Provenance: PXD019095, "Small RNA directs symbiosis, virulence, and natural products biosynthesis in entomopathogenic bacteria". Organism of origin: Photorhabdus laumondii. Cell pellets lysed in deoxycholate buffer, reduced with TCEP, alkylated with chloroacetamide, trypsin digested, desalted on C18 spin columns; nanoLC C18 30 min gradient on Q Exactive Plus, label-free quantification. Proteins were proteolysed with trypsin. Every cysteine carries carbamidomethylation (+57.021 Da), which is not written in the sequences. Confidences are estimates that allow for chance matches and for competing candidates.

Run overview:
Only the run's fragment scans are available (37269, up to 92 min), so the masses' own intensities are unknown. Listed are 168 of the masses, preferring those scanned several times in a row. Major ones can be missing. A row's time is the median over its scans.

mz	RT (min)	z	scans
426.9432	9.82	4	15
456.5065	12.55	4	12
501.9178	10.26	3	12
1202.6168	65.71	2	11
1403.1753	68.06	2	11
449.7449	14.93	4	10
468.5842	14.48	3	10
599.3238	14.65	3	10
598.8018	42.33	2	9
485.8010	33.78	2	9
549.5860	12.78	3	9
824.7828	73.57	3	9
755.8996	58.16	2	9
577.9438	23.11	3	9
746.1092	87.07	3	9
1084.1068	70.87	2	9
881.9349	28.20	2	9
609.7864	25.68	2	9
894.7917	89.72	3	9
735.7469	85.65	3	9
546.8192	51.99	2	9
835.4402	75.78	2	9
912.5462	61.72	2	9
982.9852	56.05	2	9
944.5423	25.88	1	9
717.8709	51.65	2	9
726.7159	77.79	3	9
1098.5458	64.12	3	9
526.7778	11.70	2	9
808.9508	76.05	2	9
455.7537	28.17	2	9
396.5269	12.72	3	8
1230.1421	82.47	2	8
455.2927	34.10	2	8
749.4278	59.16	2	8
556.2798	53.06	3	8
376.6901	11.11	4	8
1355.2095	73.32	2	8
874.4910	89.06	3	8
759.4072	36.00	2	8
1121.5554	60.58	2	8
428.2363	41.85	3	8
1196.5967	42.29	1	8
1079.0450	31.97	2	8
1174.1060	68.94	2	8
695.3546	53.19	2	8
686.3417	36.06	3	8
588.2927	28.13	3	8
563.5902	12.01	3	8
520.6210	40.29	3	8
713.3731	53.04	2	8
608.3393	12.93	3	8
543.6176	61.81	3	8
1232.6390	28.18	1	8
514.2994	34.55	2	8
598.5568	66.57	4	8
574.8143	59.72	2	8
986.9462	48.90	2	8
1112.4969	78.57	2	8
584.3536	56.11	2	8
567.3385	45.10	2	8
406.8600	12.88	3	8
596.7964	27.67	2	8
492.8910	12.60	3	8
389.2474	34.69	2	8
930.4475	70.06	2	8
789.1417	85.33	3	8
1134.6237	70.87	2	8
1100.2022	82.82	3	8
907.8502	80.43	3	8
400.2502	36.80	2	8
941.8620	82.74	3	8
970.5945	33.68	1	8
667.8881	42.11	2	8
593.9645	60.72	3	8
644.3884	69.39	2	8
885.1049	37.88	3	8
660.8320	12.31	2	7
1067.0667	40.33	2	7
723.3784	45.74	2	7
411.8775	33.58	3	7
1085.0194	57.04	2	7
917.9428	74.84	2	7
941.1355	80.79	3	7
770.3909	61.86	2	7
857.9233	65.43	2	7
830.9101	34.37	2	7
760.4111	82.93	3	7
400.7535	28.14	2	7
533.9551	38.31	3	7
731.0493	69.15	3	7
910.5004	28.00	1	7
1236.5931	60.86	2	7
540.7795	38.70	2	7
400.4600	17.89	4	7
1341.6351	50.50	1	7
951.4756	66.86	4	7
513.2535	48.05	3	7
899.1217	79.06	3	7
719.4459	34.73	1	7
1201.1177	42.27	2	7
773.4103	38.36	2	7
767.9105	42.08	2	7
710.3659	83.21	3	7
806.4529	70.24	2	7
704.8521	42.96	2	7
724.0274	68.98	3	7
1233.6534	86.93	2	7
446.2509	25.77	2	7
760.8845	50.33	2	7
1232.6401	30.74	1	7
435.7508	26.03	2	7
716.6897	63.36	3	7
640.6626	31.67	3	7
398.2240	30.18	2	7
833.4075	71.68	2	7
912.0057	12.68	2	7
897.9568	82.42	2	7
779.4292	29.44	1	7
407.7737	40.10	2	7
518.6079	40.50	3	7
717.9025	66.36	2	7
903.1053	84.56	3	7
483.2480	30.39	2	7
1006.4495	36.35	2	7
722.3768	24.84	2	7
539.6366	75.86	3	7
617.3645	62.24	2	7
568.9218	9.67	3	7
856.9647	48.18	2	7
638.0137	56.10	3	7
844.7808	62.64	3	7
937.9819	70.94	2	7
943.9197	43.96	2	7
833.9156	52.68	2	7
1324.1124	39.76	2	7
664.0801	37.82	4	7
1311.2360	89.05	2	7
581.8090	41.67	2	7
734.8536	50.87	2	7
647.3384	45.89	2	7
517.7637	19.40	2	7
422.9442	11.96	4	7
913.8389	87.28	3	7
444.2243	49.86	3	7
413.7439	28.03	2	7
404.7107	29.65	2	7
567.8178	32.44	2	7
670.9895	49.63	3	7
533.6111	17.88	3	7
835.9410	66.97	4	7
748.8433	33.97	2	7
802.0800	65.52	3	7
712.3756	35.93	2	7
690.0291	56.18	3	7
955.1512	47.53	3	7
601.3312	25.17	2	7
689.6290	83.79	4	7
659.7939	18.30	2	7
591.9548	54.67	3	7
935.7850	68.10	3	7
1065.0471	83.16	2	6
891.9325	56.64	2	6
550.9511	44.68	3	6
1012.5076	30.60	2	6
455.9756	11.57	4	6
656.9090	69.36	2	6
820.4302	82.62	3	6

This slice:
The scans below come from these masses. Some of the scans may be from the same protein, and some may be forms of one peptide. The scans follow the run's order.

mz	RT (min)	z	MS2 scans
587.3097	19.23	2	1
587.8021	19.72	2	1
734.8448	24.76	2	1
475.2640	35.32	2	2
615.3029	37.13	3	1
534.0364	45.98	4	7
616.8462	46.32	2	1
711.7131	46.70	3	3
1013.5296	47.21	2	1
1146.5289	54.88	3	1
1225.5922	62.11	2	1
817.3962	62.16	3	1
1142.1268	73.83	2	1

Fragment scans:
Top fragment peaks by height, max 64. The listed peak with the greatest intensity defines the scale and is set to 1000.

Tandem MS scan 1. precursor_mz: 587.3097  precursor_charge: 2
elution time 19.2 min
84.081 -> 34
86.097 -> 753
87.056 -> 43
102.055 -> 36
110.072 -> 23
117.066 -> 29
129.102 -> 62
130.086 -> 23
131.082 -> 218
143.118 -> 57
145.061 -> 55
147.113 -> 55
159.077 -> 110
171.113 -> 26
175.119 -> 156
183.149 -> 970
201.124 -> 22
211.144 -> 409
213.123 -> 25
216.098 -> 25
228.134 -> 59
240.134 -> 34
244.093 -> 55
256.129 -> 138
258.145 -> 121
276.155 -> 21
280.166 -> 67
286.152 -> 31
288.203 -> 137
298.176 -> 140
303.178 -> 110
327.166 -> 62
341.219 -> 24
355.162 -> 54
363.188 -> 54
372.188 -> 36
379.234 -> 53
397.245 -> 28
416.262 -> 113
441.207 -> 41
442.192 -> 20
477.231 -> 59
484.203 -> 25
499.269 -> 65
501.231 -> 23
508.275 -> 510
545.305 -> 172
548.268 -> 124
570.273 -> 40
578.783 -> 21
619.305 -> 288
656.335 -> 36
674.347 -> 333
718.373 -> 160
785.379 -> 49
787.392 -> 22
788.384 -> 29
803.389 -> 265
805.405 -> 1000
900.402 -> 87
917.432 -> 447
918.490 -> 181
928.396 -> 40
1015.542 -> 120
Peaks accounted for:
84.081 → imm(K-NH3)
86.097 → imm(L/I)
87.056 → imm(N)
102.055 → imm(E)
129.102 → y1-H2O
130.086 → y1-NH3
131.082 → a2
143.118 → internal-VA-CO
147.113 → y1
159.077 → b2
171.113 → internal-VA
183.149 → internal-PI-CO
201.124 → internal-IS
211.144 → internal-PI
228.134 → a3
256.129 → b3
258.145 → y2-H2O
276.155 → y2
280.166 → internal-PIS-H2O
298.176 → internal-PIS
363.188 → y3
397.245 → internal-PISV
477.231 → y4
499.269 → y10-H2O^2+
508.275 → y10^2+
548.268 → y5
619.305 → y6
718.373 → y7
787.392 → y8-H2O
788.384 → y8-NH3
805.405 → y8
918.490 → y9
1015.542 → y10
Proposed sequence: SAPISVAANSEK (confidence 99%)

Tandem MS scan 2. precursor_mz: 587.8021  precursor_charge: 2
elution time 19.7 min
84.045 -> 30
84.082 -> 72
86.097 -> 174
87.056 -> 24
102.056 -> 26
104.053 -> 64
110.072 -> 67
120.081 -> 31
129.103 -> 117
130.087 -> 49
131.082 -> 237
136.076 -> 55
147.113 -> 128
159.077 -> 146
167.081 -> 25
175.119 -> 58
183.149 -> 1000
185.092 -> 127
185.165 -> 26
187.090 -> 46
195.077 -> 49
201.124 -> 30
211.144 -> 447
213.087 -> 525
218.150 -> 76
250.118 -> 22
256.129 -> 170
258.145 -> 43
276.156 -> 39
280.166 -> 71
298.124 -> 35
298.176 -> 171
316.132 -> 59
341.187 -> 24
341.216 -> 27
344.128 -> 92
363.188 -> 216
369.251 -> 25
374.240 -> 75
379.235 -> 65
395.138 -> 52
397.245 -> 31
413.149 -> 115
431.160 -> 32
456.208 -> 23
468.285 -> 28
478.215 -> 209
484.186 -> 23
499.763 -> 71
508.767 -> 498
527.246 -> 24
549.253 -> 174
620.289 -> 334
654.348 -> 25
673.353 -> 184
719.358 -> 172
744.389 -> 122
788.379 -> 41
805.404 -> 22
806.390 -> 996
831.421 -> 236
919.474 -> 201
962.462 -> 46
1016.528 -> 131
Relative to scan 1, this peptide measures about 0.98 Da heavier. Recurring here: scan 1's b2, b3, y1, y2 and y3. Shifted by that mass: that scan's y4 to 478.215, y5 to 549.253, y6 to 620.289, y7 to 719.358, y8 to 806.390.
Peaks accounted for:
84.045 → imm(E-H2O)
84.082 → imm(K-NH3)
86.097 → imm(L/I)
102.056 → imm(E)
129.103 → y1-H2O
130.087 → y1-NH3
131.082 → a2
147.113 → y1
159.077 → b2
183.149 → internal-PI-CO
201.124 → internal-IS
211.144 → internal-PI
256.129 → b3
258.145 → y2-H2O
276.156 → y2
280.166 → internal-PIS-H2O
298.176 → internal-PIS
363.188 → y3
397.245 → internal-PISV
468.285 → internal-PISVA
478.215 → y4
499.763 → y10-H2O^2+
508.767 → y10^2+
549.253 → y5
620.289 → y6
719.358 → y7
788.379 → y8-H2O
806.390 → y8
919.474 → y9
1016.528 → y10
Proposed sequence: SAPISVAAN(+0.98)SEK (confidence 99%)

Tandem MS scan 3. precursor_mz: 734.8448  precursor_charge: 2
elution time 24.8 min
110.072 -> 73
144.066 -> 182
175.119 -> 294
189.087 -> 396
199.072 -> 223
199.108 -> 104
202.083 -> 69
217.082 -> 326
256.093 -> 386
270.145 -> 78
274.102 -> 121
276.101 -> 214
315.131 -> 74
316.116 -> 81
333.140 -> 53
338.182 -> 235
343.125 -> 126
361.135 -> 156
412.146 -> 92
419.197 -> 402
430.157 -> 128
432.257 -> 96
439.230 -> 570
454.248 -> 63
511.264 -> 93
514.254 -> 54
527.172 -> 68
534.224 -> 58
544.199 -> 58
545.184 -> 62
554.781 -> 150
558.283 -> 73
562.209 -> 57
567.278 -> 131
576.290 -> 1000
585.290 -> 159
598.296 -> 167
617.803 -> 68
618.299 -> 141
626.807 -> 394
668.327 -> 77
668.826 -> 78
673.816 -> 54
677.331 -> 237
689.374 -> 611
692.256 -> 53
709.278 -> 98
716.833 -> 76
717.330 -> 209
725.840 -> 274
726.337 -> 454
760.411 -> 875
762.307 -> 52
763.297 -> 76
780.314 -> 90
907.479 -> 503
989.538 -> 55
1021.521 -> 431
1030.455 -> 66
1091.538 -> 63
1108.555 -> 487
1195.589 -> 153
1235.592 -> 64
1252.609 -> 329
Peaks accounted for:
110.072 → imm(H)
175.119 → y1
189.087 → a2
199.072 → b2-H2O
202.083 → internal-SN
217.082 → b2
256.093 → b3-H2O
274.102 → b3
333.140 → a4
338.182 → y2
343.125 → b4-H2O
361.135 → b4
430.157 → b5-H2O
439.230 → y3
454.248 → y7^2+
511.264 → y8^2+
534.224 → a6
544.199 → b6-H2O
545.184 → b6-NH3
554.781 → y9^2+
558.283 → y4-H2O
562.209 → b6
576.290 → y4
598.296 → y10^2+
617.803 → y11-H2O^2+
618.299 → y11-NH3^2+
626.807 → y11^2+
668.327 → y12-H2O^2+
668.826 → y12-H2O^2+ iso1
677.331 → y12^2+
689.374 → y5
692.256 → b7-NH3
709.278 → b7
725.840 → parent-H2O^2+
726.337 → parent-NH3^2+
760.411 → y6
762.307 → b8-H2O
763.297 → b8-NH3
780.314 → b8
907.479 → y7
1021.521 → y8
1030.455 → b10
1091.538 → y9-NH3
1108.555 → y9
1195.589 → y10
1235.592 → y11-NH3
1252.609 → y11
Proposed sequence: DTGSSNFALHTYR (confidence 99%)

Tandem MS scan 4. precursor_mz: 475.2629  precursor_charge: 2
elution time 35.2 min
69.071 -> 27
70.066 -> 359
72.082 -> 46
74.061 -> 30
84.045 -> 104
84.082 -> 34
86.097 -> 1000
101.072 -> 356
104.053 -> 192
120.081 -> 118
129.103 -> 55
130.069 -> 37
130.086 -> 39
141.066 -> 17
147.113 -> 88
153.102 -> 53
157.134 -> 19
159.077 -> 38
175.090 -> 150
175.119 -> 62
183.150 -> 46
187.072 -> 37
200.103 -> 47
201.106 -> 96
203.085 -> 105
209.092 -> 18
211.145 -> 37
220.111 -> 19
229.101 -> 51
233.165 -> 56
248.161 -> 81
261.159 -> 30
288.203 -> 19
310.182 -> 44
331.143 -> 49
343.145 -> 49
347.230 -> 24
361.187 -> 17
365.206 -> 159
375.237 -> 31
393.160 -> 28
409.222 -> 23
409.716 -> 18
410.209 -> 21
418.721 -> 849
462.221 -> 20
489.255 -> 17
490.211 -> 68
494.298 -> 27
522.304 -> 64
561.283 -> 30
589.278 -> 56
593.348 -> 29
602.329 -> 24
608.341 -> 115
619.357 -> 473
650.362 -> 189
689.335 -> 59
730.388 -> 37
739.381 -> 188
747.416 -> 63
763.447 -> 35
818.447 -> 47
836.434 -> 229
Peaks accounted for:
70.066 → imm(P)
72.082 → imm(V)
74.061 → imm(T)
84.082 → imm(K-NH3)
86.097 → imm(L/I)
104.053 → imm(M)
120.081 → imm(F)
129.103 → y1-H2O
130.086 → y1-NH3
147.113 → y1
183.150 → a2
201.106 → internal-PM-CO
211.145 → b2
229.101 → internal-PM
248.161 → y2
343.145 → internal-PMN
347.230 → y3
361.187 → y6-H2O^2+
393.160 → internal-MNF
409.716 → y7-H2O^2+
410.209 → y7-NH3^2+
418.721 → y7^2+
490.211 → internal-PMNF
494.298 → y4
589.278 → internal-PMNFV
608.341 → y5
739.381 → y6
836.434 → y7
Proposed sequence: IPMNFVTK (confidence 99%)

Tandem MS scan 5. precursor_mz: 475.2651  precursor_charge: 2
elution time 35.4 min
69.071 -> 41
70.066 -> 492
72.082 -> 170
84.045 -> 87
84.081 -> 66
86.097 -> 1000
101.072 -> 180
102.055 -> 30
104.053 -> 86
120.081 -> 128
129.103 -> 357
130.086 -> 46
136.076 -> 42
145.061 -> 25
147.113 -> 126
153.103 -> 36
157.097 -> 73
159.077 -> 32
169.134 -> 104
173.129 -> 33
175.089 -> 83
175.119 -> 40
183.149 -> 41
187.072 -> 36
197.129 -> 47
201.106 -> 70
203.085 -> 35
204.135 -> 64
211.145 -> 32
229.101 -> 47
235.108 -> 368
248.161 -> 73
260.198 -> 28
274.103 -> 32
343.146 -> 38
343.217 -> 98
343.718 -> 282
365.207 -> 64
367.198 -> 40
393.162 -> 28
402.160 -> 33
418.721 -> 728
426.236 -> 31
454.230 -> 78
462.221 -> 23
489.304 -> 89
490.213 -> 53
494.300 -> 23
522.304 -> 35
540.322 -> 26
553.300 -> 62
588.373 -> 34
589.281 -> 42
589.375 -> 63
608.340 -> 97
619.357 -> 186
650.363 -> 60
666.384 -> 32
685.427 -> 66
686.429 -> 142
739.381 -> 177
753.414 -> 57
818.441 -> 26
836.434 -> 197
The same precursor as scan 4 and at about the same time. Shared peaks include scan 4's b2, y1, y2, y4, y5, y6, y7 and y7^2+.
Peaks accounted for:
70.066 → imm(P)
72.082 → imm(V)
84.081 → imm(K-NH3)
86.097 → imm(L/I)
104.053 → imm(M)
120.081 → imm(F)
129.103 → y1-H2O
130.086 → y1-NH3
147.113 → y1
183.149 → a2
201.106 → internal-PM-CO
211.145 → b2
229.101 → internal-PM
248.161 → y2
343.146 → internal-PMN
393.162 → internal-MNF
418.721 → y7^2+
490.213 → internal-PMNF
494.300 → y4
589.281 → internal-PMNFV
608.340 → y5
739.381 → y6
836.434 → y7
Proposed sequence: IPMNFVTK (confidence 99%)

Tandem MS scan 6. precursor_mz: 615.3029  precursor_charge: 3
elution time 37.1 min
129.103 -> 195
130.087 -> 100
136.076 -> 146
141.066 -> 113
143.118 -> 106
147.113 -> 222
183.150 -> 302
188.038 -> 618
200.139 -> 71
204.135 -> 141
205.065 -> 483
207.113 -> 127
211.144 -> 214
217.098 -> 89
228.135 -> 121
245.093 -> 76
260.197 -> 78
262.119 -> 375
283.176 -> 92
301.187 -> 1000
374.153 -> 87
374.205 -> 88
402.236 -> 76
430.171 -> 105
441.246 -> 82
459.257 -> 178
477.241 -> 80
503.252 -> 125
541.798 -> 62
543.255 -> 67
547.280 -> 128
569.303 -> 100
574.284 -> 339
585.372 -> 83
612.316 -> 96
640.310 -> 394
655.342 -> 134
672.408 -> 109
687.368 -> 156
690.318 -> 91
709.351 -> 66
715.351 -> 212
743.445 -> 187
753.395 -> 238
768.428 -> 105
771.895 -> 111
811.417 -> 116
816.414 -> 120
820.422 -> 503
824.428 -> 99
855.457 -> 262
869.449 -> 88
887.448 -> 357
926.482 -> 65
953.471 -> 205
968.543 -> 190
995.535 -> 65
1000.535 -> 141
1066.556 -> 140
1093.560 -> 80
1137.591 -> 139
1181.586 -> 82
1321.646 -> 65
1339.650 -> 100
Peaks accounted for:
129.103 → y1-H2O
130.087 → y1-NH3
136.076 → imm(Y)
141.066 → b2-CH4SO
147.113 → y1
204.135 → y2
205.065 → b2
283.176 → y3-H2O
301.187 → y3
374.205 → internal-PLY
402.236 → y4
430.171 → internal-YEH
441.246 → y5-H2O
459.257 → y5
503.252 → internal-PLYE
543.255 → internal-LYEH
640.310 → internal-PLYEH
753.395 → internal-PLYEHI
Proposed sequence: GM(+15.99)PLYEHIAELNGTPGK picked at isotope +1 (confidence 85%)
Likely co-fragmented peptide: FNLSLHEELK, 2+, precursor 615.33. Ions: y2 260.197, b2 262.119, y5 655.342, y6 768.428, y7 855.457, y8 968.543

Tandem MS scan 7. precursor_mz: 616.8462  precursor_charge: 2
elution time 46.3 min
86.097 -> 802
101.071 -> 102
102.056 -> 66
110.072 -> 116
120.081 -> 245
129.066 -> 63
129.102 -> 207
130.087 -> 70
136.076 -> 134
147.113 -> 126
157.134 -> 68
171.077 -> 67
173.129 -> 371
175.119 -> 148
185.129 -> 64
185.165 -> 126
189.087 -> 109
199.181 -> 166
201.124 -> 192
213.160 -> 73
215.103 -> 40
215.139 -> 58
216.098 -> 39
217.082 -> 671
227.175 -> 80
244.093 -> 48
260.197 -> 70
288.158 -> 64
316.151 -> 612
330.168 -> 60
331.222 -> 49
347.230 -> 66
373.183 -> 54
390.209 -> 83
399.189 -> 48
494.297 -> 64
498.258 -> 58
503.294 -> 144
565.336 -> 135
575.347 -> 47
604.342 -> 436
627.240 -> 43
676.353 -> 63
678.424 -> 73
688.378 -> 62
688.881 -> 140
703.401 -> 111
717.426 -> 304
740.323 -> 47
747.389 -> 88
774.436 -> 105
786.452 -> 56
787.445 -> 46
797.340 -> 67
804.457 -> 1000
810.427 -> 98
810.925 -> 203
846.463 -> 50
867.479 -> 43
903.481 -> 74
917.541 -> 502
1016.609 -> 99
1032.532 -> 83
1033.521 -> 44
Peaks accounted for:
86.097 → imm(L/I)
173.129 → internal-LS-CO
175.119 → y1
185.165 → internal-VL-CO
189.087 → a2
201.124 → internal-LS
213.160 → internal-VL
215.103 → internal-DV
215.139 → internal-LT
216.098 → internal-NT
217.082 → b2
288.158 → a3
316.151 → b3
373.183 → y3-NH3
390.209 → y3
498.258 → b5-H2O
503.294 → y4
604.342 → y5
717.426 → y6
786.452 → y7-H2O
787.445 → y7-H2O iso1
804.457 → y7
917.541 → y8
1016.609 → y9
Proposed sequence: TDVLSLTINTR (confidence 99%)

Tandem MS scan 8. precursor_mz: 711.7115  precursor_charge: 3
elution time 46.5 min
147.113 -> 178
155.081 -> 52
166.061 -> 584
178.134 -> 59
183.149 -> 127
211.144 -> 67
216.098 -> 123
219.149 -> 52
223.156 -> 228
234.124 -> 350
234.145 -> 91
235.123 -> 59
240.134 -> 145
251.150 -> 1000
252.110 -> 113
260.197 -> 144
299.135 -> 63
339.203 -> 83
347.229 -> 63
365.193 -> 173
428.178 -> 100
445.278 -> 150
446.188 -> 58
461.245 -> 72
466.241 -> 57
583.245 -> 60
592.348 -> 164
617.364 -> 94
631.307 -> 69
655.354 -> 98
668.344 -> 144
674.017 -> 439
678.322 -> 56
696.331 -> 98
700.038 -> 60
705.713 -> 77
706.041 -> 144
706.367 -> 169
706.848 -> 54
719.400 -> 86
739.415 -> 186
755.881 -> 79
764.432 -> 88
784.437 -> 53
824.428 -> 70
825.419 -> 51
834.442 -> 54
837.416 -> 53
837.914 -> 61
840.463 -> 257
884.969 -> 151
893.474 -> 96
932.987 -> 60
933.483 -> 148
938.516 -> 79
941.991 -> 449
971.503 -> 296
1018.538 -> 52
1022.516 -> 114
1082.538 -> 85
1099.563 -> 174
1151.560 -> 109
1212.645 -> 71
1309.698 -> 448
Peaks accounted for:
147.113 → y1
183.149 → internal-PL-CO
211.144 → internal-PL
216.098 → internal-NT
223.156 → a2
251.150 → b2
252.110 → internal-HN
260.197 → y2
339.203 → internal-PLQ
365.193 → b3
445.278 → y4
446.188 → internal-NTTE
461.245 → b8^2+
466.241 → b4
592.348 → y5
655.354 → y11^2+
668.344 → a6
674.017 → y17^3+
678.322 → b6-H2O
696.331 → b6
705.713 → parent-H2O^3+
706.041 → parent-NH3^3+
706.367 → parent-NH3^3+ iso1
719.400 → y12^2+
739.415 → y6
824.428 → b7
825.419 → b7 iso1
834.442 → y14^2+
840.463 → y7
884.969 → y15^2+
932.987 → y16-H2O^2+
933.483 → y16-NH3^2+
941.991 → y16^2+
971.503 → y8
1082.538 → y9-NH3
1099.563 → y9
1212.645 → y10
1309.698 → y11
Proposed sequence: IHNTTEKPLQMTFFGQLK (confidence 99%)

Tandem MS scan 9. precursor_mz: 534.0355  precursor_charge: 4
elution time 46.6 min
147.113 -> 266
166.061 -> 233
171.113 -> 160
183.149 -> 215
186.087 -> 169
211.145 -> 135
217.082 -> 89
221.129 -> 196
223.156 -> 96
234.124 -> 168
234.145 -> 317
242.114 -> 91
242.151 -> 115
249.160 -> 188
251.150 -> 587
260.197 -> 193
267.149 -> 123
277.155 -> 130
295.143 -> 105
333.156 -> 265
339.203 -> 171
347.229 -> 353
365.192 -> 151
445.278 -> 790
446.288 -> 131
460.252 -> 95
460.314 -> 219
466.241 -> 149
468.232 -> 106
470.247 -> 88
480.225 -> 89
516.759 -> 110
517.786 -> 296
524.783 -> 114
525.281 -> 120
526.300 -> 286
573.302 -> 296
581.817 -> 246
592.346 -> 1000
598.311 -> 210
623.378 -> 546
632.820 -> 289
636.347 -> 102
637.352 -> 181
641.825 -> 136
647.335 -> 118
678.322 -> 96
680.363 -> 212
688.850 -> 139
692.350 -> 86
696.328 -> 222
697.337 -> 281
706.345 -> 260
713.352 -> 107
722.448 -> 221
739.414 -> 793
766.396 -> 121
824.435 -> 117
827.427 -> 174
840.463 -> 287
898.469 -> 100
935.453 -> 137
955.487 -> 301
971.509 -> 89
The same neutral mass as scan 8, in a different charge state and at about the same time. Shared peaks include that scan's b7, y1, y2, y4, y5, y6, y7 and y8.
Peaks accounted for:
147.113 → y1
183.149 → internal-PL-CO
186.087 → internal-GQ
211.145 → internal-PL
223.156 → a2
242.151 → internal-LQ
251.150 → b2
260.197 → y2
267.149 → internal-FF-CO
295.143 → internal-FF
333.156 → internal-FGQ
339.203 → internal-PLQ
365.192 → b3
445.278 → y4
446.288 → y4 iso1
466.241 → b4
470.247 → internal-PLQM
480.225 → internal-FFGQ
517.786 → b9^2+
573.302 → b10-NH3^2+
581.817 → b10^2+
592.346 → y5
598.311 → y10-NH3^2+
647.335 → b11^2+
678.322 → b6-H2O
688.850 → b12-H2O^2+
696.328 → b6
739.414 → y6
824.435 → b7
840.463 → y7
971.509 → y8
Proposed sequence: IHNTTEKPLQMTFFGQLK (confidence 99%)

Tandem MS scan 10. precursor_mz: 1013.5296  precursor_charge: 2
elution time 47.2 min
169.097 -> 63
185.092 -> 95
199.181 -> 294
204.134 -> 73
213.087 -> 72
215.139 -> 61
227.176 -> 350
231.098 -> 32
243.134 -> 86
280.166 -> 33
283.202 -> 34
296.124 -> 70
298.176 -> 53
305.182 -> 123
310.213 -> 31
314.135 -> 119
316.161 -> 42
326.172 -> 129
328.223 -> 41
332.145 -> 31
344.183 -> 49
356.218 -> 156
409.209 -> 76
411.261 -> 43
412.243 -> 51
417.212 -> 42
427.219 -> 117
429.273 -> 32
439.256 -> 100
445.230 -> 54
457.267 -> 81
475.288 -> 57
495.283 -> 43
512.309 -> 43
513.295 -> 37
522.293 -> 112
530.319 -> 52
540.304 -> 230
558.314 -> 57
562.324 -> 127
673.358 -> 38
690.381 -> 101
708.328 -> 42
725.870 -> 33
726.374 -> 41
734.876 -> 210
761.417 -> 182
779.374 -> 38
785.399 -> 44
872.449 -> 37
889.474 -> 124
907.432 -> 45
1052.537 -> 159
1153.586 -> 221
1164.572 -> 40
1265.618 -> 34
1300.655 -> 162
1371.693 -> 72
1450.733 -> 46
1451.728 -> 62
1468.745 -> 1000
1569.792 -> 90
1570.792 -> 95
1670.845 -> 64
Peaks accounted for:
169.097 → internal-PA
199.181 → a2
204.134 → y2
213.087 → internal-ET-H2O
215.139 → internal-LT
227.176 → b2
231.098 → internal-ET
243.134 → internal-LE
305.182 → y3
314.135 → internal-ETT-H2O
316.161 → internal-PAF
326.172 → internal-LET-H2O
328.223 → a3
332.145 → internal-ETT
344.183 → internal-LET
356.218 → b3
417.212 → internal-TPAF
429.273 → a4
439.256 → b4-H2O
445.230 → internal-LETT
457.267 → b4
475.288 → y5
530.319 → a5
540.304 → b5-H2O
558.314 → b5
562.324 → y6
673.358 → y7-NH3
690.381 → y7
708.328 → internal-PAFTYQ
725.870 → y14-H2O^2+
726.374 → y14-H2O^2+ iso1
734.876 → y14^2+
761.417 → y8
785.399 → y15^2+
872.449 → y9-NH3
889.474 → y9
1052.537 → y10
1153.586 → y11
1300.655 → y12
1371.693 → y13
1450.733 → y14-H2O
1451.728 → y14-NH3
1468.745 → y14
1569.792 → y15
1570.792 → y15 iso1
1670.845 → y16
Proposed sequence: LLETTPAFTYQAQSGLTGK (confidence 99%)

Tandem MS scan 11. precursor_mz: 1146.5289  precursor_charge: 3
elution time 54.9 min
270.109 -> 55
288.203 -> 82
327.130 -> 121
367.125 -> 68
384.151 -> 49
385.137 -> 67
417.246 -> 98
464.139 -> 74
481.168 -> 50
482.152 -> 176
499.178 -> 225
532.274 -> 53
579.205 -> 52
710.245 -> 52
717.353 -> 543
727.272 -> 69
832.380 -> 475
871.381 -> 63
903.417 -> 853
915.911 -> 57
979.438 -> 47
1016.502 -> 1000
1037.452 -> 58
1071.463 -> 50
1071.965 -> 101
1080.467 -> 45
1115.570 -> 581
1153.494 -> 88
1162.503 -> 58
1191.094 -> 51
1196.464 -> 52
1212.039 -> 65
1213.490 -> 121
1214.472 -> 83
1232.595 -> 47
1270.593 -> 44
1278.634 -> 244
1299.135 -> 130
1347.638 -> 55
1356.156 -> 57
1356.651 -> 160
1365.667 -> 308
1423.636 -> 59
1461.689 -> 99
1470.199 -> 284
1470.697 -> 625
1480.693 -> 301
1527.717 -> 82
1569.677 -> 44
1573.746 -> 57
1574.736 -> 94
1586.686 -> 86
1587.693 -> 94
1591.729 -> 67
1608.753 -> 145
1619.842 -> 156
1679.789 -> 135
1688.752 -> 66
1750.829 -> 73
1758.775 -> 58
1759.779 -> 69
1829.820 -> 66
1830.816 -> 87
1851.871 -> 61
Peaks accounted for:
270.109 → b3
288.203 → y2
327.130 → internal-PDN
367.125 → b4-H2O
384.151 → internal-GPDN
385.137 → b4
417.246 → y3
481.168 → b5-H2O
482.152 → b5-NH3
499.178 → b5
532.274 → y4
579.205 → b6-NH3
710.245 → b7-NH3
717.353 → y6
727.272 → b7
832.380 → y7
871.381 → b16-NH3^2+
903.417 → y8
979.438 → b18^2+
1016.502 → y9
1071.463 → b20-H2O^2+
1071.965 → b20-NH3^2+
1080.467 → b20^2+
1115.570 → y10
1153.494 → b21-NH3^2+
1191.094 → y21^2+
1196.464 → b11-NH3
1213.490 → b11
1278.634 → y11
1299.135 → y23^2+
1356.156 → y24^2+
1356.651 → y24^2+ iso1
1365.667 → y12
1423.636 → b13
1461.689 → y26-NH3^2+
1470.199 → y26^2+
1470.697 → y26^2+ iso1
1480.693 → y13
1569.677 → b14-NH3
1586.686 → b14
1587.693 → b14 iso1
1591.729 → y14-NH3
1608.753 → y14
1679.789 → y15
1750.829 → y16
1758.775 → b16
1759.779 → b16 iso1
1829.820 → b17
1830.816 → b17 iso1
1851.871 → y17
Proposed sequence: DGPDNPMNSERPLYTAAQDSYVLADGQDELR (confidence 99%)

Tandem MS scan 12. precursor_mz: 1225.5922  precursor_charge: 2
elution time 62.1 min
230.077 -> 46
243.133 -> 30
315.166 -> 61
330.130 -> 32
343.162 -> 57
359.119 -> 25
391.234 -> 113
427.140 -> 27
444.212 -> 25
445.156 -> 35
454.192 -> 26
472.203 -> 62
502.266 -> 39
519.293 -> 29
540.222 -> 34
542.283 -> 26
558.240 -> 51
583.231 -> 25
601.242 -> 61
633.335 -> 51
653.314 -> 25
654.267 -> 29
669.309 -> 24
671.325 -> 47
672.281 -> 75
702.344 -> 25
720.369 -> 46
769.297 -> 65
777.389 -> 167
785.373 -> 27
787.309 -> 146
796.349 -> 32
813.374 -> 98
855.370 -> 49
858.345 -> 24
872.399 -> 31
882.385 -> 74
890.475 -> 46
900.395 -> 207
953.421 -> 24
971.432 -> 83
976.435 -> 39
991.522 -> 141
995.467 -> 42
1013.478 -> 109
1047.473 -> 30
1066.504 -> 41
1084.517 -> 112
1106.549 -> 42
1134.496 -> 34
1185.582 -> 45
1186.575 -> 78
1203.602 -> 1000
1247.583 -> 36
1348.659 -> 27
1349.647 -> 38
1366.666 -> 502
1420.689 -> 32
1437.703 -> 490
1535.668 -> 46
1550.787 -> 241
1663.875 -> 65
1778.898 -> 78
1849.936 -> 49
Peaks accounted for:
230.077 → b3
243.133 → internal-IE
315.166 → a4
330.130 → internal-EEA
343.162 → b4
391.234 → y3
444.212 → a5
445.156 → internal-EEAD
454.192 → b5-H2O
472.203 → b5
502.266 → y4-NH3
519.293 → y4
583.231 → b6-H2O
601.242 → b6
633.335 → y5
672.281 → b7
720.369 → y6
769.297 → b8-H2O
777.389 → y7
787.309 → b8
872.399 → a9
882.385 → b9-H2O
890.475 → y8
900.395 → b9
991.522 → y9
995.467 → b10-H2O
1013.478 → b10
1066.504 → b11-H2O
1084.517 → b11
1106.549 → y10
1185.582 → y11-H2O
1186.575 → y11-NH3
1203.602 → y11
1247.583 → b12
1348.659 → y12-H2O
1349.647 → y12-NH3
1366.666 → y12
1437.703 → y13
1550.787 → y14
1663.875 → y15
1778.898 → y16
1849.936 → y17
Proposed sequence: GGDIEEADLLAYPDTLGSNQPFK (confidence 99%)

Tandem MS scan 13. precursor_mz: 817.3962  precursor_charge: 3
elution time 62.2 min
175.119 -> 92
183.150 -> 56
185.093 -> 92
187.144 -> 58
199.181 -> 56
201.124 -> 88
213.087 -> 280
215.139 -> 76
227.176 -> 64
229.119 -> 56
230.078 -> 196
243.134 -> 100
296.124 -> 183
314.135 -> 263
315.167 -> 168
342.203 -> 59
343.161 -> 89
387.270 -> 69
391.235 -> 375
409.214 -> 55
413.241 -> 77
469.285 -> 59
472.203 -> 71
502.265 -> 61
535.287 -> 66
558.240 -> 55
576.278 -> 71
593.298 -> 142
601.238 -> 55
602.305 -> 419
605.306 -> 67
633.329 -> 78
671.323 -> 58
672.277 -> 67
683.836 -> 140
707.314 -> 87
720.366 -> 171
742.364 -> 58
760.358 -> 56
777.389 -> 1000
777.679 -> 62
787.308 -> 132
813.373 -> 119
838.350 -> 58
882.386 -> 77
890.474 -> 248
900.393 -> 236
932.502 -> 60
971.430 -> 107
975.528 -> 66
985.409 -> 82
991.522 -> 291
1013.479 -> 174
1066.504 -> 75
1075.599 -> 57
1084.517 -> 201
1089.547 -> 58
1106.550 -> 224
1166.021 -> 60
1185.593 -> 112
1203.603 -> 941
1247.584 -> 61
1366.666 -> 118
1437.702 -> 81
The same neutral mass as scan 12, at another charge and at about the same time. The peaks in common include that scan's y6, y7, y8, y9, y10, y11, y12 and y13.
Peaks accounted for:
185.093 → internal-PD-CO
187.144 → internal-TL-CO
199.181 → internal-LL-CO
201.124 → internal-DI-CO
213.087 → internal-PD
215.139 → internal-TL
227.176 → internal-LL
229.119 → internal-DI
230.078 → b3
243.134 → internal-IE
296.124 → internal-PDT-H2O
314.135 → internal-PDT
315.167 → a4
342.203 → internal-DLL
343.161 → b4
391.235 → y3
413.241 → internal-ADLL
472.203 → b5
502.265 → y4-NH3
593.298 → y11-H2O^2+
602.305 → y11^2+
672.277 → b7
683.836 → y12^2+
720.366 → y6
760.358 → y7-NH3
777.389 → y7
787.308 → b8
882.386 → b9-H2O
890.474 → y8
900.393 → b9
991.522 → y9
1013.479 → b10
1066.504 → b11-H2O
1084.517 → b11
1106.550 → y10
1185.593 → y11-H2O
1203.603 → y11
1247.584 → b12
1366.666 → y12
1437.702 → y13
Proposed sequence: GGDIEEADLLAYPDTLGSNQPFK (confidence 99%)

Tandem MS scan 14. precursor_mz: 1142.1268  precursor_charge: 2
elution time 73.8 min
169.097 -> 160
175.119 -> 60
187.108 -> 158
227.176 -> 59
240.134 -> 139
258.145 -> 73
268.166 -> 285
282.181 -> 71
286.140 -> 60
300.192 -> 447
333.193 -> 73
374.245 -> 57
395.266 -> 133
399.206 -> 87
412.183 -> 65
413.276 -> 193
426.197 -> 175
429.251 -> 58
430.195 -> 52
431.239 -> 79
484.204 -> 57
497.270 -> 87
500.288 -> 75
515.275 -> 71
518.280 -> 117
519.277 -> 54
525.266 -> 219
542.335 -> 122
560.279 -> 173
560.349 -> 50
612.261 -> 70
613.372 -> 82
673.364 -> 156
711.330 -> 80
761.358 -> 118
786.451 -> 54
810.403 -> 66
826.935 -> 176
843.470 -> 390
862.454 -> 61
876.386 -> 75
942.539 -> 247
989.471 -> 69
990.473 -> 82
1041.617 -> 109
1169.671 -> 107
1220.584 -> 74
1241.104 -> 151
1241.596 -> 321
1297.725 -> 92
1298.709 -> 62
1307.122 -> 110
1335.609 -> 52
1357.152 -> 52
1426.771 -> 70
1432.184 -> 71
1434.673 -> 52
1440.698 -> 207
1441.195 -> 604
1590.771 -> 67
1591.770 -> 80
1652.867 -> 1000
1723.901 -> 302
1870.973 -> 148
Peaks accounted for: -
Proposed sequence: unknown

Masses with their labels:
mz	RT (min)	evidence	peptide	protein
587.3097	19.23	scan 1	SAPISVAANSEK	yidC
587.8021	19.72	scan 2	SAPISVAAN(+0.98)SEK	yidC
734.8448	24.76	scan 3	DTGSSNFALHTYR	yidC
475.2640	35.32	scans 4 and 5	IPMNFVTK	yidC
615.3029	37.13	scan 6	GM(+15.99)PLYEHIAELNGTPGK picked at isotope +1	eno
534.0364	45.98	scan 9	IHNTTEKPLQMTFFGQLK	yidC
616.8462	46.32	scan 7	TDVLSLTINTR	yidC
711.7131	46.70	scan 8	IHNTTEKPLQMTFFGQLK	yidC
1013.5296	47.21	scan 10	LLETTPAFTYQAQSGLTGK	yidC
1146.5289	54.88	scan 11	DGPDNPMNSERPLYTAAQDSYVLADGQDELR	yidC
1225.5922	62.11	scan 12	GGDIEEADLLAYPDTLGSNQPFK	yidC
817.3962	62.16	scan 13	GGDIEEADLLAYPDTLGSNQPFK	yidC
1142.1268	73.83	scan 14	unknown	-

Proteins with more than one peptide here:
- Scans 1, 2, 3, 4, 5, 7, 8, 9, 10, 11, 12 and 13: 8 peptides of Membrane protein insertase YidC (yidC, A0A6L9JRY3). These scans cover residues 63-154, 178-195, 205-217 and 287-298 of its 546 residues.